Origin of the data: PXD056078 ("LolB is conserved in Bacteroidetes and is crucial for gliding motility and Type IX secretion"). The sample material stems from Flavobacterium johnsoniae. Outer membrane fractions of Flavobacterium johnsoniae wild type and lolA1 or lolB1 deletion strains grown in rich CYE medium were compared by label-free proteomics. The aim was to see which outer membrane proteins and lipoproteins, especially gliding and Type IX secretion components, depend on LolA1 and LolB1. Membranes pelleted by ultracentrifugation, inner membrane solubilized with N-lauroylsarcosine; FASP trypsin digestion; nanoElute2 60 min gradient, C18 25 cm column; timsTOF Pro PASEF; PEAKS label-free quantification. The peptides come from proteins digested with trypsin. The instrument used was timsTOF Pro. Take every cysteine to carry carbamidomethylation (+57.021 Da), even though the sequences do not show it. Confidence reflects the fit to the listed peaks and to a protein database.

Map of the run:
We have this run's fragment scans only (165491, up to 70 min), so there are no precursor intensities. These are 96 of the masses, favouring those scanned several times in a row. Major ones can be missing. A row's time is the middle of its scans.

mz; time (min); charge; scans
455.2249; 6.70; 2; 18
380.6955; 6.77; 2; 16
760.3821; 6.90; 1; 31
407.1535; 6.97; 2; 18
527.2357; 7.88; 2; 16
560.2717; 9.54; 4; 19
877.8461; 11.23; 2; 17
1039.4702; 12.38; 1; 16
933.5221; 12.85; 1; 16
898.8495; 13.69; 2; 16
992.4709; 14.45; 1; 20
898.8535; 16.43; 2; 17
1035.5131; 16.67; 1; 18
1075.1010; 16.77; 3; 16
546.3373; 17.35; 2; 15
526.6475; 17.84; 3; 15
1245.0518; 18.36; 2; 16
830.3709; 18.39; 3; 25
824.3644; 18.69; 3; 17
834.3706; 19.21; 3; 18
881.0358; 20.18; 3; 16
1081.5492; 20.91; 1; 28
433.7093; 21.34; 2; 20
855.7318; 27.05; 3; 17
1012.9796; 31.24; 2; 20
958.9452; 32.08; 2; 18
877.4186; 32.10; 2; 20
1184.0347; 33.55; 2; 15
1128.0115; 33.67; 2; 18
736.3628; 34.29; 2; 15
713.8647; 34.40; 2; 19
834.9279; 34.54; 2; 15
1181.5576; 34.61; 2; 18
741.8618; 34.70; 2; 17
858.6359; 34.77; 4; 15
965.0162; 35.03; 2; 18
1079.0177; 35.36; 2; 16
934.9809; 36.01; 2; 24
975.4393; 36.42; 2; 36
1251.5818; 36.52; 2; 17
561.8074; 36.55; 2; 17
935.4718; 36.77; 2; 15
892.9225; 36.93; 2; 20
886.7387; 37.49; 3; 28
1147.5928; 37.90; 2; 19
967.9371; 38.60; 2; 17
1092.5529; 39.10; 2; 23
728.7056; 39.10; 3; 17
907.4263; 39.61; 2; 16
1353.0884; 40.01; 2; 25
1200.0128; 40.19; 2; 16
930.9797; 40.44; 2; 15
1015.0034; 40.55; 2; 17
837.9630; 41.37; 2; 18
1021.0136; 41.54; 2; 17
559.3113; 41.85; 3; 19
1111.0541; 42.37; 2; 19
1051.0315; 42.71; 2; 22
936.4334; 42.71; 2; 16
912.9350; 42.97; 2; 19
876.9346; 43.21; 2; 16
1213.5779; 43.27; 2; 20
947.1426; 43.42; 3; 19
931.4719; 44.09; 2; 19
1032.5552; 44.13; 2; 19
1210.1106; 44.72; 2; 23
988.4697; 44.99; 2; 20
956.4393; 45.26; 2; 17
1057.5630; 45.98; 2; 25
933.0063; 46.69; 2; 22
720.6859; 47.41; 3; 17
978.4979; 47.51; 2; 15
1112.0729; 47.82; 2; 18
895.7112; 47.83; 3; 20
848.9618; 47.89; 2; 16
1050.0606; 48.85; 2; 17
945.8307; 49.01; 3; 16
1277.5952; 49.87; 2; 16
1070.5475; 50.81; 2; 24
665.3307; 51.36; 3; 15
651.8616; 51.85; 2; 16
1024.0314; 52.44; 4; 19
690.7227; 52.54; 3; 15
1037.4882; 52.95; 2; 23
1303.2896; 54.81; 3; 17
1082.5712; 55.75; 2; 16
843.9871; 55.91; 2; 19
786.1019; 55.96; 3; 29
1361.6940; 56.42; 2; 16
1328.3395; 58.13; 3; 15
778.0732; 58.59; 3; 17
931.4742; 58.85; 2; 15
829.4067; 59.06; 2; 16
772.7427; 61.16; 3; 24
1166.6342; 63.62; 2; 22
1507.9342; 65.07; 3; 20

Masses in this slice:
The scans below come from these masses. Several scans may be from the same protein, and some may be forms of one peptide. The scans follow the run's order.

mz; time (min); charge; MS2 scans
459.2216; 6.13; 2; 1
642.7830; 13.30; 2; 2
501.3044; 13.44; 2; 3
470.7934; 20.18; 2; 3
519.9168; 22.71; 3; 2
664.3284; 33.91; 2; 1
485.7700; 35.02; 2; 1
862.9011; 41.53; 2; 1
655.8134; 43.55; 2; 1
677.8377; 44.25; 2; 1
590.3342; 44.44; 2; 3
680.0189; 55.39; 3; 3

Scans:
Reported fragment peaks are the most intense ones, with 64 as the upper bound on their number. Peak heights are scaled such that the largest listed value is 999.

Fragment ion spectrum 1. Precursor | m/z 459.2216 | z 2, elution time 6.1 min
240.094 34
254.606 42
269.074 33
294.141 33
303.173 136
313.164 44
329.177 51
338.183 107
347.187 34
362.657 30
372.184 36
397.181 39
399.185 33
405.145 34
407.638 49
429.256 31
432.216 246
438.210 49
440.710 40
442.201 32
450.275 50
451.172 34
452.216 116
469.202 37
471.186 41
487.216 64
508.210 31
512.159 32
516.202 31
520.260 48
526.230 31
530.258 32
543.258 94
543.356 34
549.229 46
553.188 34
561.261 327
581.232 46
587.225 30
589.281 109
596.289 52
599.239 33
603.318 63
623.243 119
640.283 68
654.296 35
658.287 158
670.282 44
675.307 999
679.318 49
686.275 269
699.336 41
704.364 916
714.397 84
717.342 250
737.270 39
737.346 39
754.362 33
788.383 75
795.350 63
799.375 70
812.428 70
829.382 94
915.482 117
Plausible peptides:
1. ELNEEQR | 90%
Source protein: Uncharacterized protein (Fjoh_4154, A5FCA6)
Assignments: y2+ +QR at 303.173; y3+ +E at 432.216; y4+ +E at 561.261; y5+ +N at 675.307; y6+ +L at 788.383; y4-H2O+ at 543.258; y5-NH3+ at 658.287; b4-NH3+ at 469.202; a3+ at 329.177

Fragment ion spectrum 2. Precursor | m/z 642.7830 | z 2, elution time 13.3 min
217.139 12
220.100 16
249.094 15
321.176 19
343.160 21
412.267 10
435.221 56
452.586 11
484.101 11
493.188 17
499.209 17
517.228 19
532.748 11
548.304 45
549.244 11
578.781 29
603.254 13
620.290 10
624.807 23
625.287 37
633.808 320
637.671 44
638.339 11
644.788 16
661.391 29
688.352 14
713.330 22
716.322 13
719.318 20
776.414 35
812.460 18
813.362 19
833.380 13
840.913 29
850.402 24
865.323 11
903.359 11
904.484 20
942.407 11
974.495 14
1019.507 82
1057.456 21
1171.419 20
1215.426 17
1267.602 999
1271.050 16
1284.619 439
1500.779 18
Plausible peptides:
1. LNDETEESYGK | 60%
2. none of these | 40%
Source protein: Uncharacterized protein (Fjoh_4154, A5FCA6), if the peptide is right
Assignments: y7+ at 813.362; y8+ +E at 942.407; b3+ +LND at 343.160
Looks chimeric with: QHNQDLINSSK/2 at m/z 642.32, with y3+ at 321.176; y4+ at 435.221; y5+ at 548.304; y6+ at 661.391; y7+ at 776.414

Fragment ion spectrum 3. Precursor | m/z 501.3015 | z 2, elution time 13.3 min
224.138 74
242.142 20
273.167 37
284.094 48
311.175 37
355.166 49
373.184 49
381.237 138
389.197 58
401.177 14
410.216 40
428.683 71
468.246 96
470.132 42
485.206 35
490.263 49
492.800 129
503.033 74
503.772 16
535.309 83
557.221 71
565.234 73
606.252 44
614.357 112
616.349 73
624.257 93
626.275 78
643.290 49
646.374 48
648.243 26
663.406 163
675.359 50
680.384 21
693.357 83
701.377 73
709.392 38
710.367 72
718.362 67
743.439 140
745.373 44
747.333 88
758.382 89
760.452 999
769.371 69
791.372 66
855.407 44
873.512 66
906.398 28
Plausible peptides: unidentified

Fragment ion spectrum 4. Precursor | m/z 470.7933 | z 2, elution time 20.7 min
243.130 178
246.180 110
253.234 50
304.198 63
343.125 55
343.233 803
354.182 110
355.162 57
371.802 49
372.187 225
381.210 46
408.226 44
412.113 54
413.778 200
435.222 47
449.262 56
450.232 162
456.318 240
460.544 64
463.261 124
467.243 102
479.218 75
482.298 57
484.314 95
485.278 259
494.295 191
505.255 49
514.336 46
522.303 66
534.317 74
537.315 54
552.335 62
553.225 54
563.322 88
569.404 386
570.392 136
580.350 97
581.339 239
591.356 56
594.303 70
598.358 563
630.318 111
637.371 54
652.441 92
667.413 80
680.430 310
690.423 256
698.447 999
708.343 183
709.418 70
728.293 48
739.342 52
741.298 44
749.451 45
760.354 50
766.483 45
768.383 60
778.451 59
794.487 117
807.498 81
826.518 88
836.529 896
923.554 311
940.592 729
Plausible peptides:
1. NKELLPVK | 99%
Source protein: Uncharacterized protein (Fjoh_4154, A5FCA6)
Assignments: y2+ +VK at 246.180; y3+ +P at 343.233; y4+ +L at 456.318; y5+ +L at 569.404; y6+ +E at 698.447; y7++ +K at 413.778; b3+ +NKE at 372.187; b4+ +L at 485.278; b5+ +L at 598.358; b7+ +PV at 794.487; y6-H2O+ at 680.430; b3-H2O+ at 354.182; b3-NH3+ at 355.162; b5-H2O+ at 580.350; b5-NH3+ at 581.339; a7+ at 766.483; precursor+ at 940.592; int(KELL) at 484.314

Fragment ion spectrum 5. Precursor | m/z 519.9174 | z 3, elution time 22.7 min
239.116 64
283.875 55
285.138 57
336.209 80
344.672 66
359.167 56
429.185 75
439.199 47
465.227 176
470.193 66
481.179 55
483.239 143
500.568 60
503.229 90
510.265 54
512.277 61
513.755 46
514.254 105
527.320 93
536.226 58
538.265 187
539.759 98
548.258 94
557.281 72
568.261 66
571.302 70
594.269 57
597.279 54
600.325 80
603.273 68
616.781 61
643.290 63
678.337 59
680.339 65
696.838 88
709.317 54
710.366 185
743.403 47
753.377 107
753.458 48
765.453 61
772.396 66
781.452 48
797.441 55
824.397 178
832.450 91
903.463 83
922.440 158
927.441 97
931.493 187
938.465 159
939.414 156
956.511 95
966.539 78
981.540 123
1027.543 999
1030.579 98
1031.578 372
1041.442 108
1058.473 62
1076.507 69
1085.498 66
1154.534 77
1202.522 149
Plausible peptides: not identified

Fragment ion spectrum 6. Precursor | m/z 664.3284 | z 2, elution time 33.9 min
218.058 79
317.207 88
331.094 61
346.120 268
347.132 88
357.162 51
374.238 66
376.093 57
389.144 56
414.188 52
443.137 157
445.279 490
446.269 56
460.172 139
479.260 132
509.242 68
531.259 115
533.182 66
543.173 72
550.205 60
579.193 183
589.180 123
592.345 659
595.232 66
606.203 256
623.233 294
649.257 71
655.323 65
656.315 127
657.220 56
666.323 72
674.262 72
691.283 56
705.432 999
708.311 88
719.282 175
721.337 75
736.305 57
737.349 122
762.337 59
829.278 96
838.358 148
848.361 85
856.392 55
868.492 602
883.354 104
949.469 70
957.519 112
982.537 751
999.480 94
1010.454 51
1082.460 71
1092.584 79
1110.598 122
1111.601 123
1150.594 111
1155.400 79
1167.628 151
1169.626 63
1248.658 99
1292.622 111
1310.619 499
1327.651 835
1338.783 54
Plausible peptides:
1. CGQNYLFAGAVK | 99%
Source protein: Uncharacterized protein (Fjoh_4154, A5FCA6)
Assignments: y4+ at 374.238; y5+ +A at 445.279; y6+ +F at 592.345; y7+ +L at 705.432; y8+ +Y at 868.492; y9+ +N at 982.537; y10+ +Q at 1110.598; y11+ +G at 1167.628; b2+ +CG at 218.058; b3+ +Q at 346.120; b5+ +NY at 623.233; b6+ +L at 736.305; b10+ at 1082.460; y11-NH3+ at 1150.594; b4-NH3+ at 443.137; b5-NH3+ at 606.203; b6-NH3+ at 719.282; a5+ at 595.232; a6+ at 708.311; precursor-H2O++ at 655.323; precursor+ at 1327.651; y10+ isotope at 1111.601

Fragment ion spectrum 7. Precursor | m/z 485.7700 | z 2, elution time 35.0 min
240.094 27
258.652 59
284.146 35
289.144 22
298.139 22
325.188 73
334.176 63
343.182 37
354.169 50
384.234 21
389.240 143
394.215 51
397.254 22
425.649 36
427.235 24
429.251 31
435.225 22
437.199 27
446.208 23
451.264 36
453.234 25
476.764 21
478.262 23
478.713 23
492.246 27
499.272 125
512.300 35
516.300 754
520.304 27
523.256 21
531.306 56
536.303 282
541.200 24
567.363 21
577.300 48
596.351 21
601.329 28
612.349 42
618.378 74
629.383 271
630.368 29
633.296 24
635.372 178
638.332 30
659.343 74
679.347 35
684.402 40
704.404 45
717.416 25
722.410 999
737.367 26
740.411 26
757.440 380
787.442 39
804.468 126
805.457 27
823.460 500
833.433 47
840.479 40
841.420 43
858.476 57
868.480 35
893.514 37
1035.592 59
Plausible peptides:
1. FTSVFLEK | 99%
Source protein: Uncharacterized protein (Fjoh_4154, A5FCA6)
Assignments: y3+ +LEK at 389.240; y4+ +F at 536.303; y5+ +V at 635.372; y6+ +S at 722.410; y7+ +T at 823.460; b4+ at 435.225; y6-H2O+ at 704.404; y7-H2O+ at 805.457; precursor-H2O++ at 476.764; int(SVF) at 334.176

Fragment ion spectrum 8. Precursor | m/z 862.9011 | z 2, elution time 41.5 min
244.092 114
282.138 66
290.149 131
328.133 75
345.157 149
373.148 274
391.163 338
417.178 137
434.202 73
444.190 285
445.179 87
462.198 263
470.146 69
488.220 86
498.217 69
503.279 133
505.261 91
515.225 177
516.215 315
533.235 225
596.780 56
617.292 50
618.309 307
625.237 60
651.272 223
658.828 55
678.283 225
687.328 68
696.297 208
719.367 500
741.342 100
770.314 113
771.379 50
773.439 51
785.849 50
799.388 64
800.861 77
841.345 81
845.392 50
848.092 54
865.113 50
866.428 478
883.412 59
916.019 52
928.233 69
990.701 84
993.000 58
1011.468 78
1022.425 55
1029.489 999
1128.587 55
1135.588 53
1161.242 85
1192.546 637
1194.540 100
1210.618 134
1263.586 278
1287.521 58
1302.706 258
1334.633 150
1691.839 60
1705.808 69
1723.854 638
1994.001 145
Plausible peptides:
1. ENFAAYYFTDENLK | 75%
2. ENFAAYYFTDQDIK | 10%
The fragments do not clearly separate these candidates.
Assignments for the first candidate: y4+ at 503.279; y5+ +D at 618.309; y6+ +T at 719.367; y7+ +F at 866.428; y8+ +Y at 1029.489; y9+ +Y at 1192.546; y9++ at 596.780; y10+ +A at 1263.586; y11+ +A at 1334.633; y12++ +F at 741.342; b2+ +EN at 244.092; b3+ +F at 391.163; b4+ +A at 462.198; b5+ +A at 533.235; b6+ +Y at 696.297; y8-H2O+ at 1011.468; b3-H2O+ at 373.148; b4-H2O+ at 444.190; b4-NH3+ at 445.179; b5-H2O+ at 515.225; b5-NH3+ at 516.215; b6-H2O+ at 678.283; b7-H2O+ at 841.345; a4+ at 434.202; int(FAA) at 290.149

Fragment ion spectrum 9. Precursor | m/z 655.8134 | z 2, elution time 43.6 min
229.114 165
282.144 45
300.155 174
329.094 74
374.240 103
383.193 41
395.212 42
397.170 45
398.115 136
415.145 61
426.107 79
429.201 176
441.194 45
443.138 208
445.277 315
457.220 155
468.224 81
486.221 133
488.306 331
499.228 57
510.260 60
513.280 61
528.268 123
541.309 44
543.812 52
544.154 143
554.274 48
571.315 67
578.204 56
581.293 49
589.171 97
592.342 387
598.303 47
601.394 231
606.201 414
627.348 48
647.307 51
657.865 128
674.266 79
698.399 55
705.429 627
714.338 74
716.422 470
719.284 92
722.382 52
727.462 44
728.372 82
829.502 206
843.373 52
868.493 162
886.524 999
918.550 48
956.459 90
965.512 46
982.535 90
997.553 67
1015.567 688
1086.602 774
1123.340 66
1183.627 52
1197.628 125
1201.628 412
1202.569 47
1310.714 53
Against scan 6, the neutral mass is about 17.03 Da lighter. Shared peaks include scan 6's y4+, y5+, y6+, y7+, y8+ and y9+. Shifted by that mass: scan 6's b3+ to 329.094, b5+ to 606.201, b6+ to 719.284.
Plausible peptides:
1. CGQ(-nh3)NYLFAGAVK | 70%
2. none of these | 30%
Source protein: Uncharacterized protein (Fjoh_4154, A5FCA6), if the peptide is right
Assignments: y4+ at 374.240; y5+ +A at 445.277; y6+ +F at 592.342; y7+ +L at 705.429; y8+ +Y at 868.493; y9+ +N at 982.535; b3+ +CGQ(-nh3) at 329.094; b4+ +N at 443.138; b5+ +Y at 606.201; b6+ +L at 719.284; y9-NH3+ at 965.512; b4-NH3+ at 426.107; b5-NH3+ at 589.171; a5+ at 578.204; precursor-NH3++ at 647.307

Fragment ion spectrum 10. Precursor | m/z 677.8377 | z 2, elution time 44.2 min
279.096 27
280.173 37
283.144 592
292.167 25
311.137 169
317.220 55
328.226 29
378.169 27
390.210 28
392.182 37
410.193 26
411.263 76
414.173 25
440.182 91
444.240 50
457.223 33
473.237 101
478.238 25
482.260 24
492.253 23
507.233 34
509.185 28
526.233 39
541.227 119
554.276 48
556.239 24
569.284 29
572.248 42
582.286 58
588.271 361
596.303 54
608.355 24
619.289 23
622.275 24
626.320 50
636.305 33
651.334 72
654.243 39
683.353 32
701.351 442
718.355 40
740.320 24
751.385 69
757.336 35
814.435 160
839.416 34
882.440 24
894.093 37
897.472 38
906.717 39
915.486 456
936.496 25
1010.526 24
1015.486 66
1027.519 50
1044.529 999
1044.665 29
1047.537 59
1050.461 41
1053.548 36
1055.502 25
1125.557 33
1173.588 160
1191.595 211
Plausible peptides:
1. YFETLIDYYK | 99%
Source protein: Uncharacterized protein (Fjoh_4154, A5FCA6)
Assignments: y3+ +YYK at 473.237; y4+ +D at 588.271; y5+ +I at 701.351; y6+ +L at 814.435; y7+ +T at 915.486; y8+ +E at 1044.529; y9+ +F at 1191.595; y9++ at 596.303; b2+ +YF at 311.137; b3+ +E at 440.182; b4+ +T at 541.227; b7+ +LID at 882.440; y2-H2O+ at 292.167; y5-H2O+ at 683.353; y7-H2O+ at 897.472; y9-H2O+ at 1173.588; b5-H2O+ at 636.305; a2+ at 283.144; int(DY) at 279.096; int(TLI) at 328.226; int(FET) at 378.169; int(IDY) at 392.182

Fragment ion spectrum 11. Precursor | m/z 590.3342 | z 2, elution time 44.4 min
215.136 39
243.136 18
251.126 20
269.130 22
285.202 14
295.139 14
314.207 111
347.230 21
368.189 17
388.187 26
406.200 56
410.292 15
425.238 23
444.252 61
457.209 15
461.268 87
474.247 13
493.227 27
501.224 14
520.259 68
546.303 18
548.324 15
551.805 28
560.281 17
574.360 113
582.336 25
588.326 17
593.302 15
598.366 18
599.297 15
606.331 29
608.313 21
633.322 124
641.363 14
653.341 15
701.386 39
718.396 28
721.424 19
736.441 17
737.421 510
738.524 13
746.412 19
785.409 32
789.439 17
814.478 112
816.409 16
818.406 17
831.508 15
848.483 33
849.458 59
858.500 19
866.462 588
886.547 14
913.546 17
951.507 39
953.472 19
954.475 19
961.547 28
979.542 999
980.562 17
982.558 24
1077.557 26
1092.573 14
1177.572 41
Plausible peptides:
1. SILEYINLSK | 99%
Source protein: Uncharacterized protein (Fjoh_4154, A5FCA6)
Assignments: y3+ +LSK at 347.230; y4+ +N at 461.268; y5+ +I at 574.360; y6+ +Y at 737.421; y7+ +E at 866.462; y8+ +L at 979.542; b3+ +SIL at 314.207; y4-NH3+ at 444.252; y8-H2O+ at 961.547; b4-H2O+ at 425.238; b6-H2O+ at 701.386; b7-NH3+ at 816.409; int(LE) at 243.136; int(LEY-H2O) at 388.187; int(LEY) at 406.200

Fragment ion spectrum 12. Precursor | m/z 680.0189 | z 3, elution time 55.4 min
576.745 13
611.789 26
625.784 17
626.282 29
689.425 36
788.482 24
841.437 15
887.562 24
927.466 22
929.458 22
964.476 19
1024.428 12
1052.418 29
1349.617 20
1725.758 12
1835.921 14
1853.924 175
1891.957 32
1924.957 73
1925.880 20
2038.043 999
Plausible peptides: no confident match

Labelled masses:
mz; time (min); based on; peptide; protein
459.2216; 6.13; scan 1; ELNEEQR; Uncharacterized protein (A5FCA6)
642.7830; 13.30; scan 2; LNDETEESYGK (uncertain); Uncharacterized protein (A5FCA6), if the peptide is right
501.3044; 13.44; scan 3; unlabelled; -
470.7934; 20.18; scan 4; NKELLPVK; Uncharacterized protein (A5FCA6)
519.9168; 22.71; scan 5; unlabelled; -
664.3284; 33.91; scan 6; CGQNYLFAGAVK; Uncharacterized protein (A5FCA6)
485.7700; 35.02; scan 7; FTSVFLEK; Uncharacterized protein (A5FCA6)
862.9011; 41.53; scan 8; ENFAAYYFTDENLK (uncertain); -
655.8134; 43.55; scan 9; CGQ(-nh3)NYLFAGAVK (uncertain); Uncharacterized protein (A5FCA6), if the peptide is right
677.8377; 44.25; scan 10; YFETLIDYYK; Uncharacterized protein (A5FCA6)
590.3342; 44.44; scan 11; SILEYINLSK; Uncharacterized protein (A5FCA6)
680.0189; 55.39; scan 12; unlabelled; -

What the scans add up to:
- Scans 1, 4, 6, 7, 10 and 11: 6 peptides of Uncharacterized protein (Fjoh_4154, A5FCA6). These scans cover residues 241-248, 253-264, 271-280, 312-321, 334-341 and 436-442 of its 453 residues. Scans 2 and 9 may belong here too.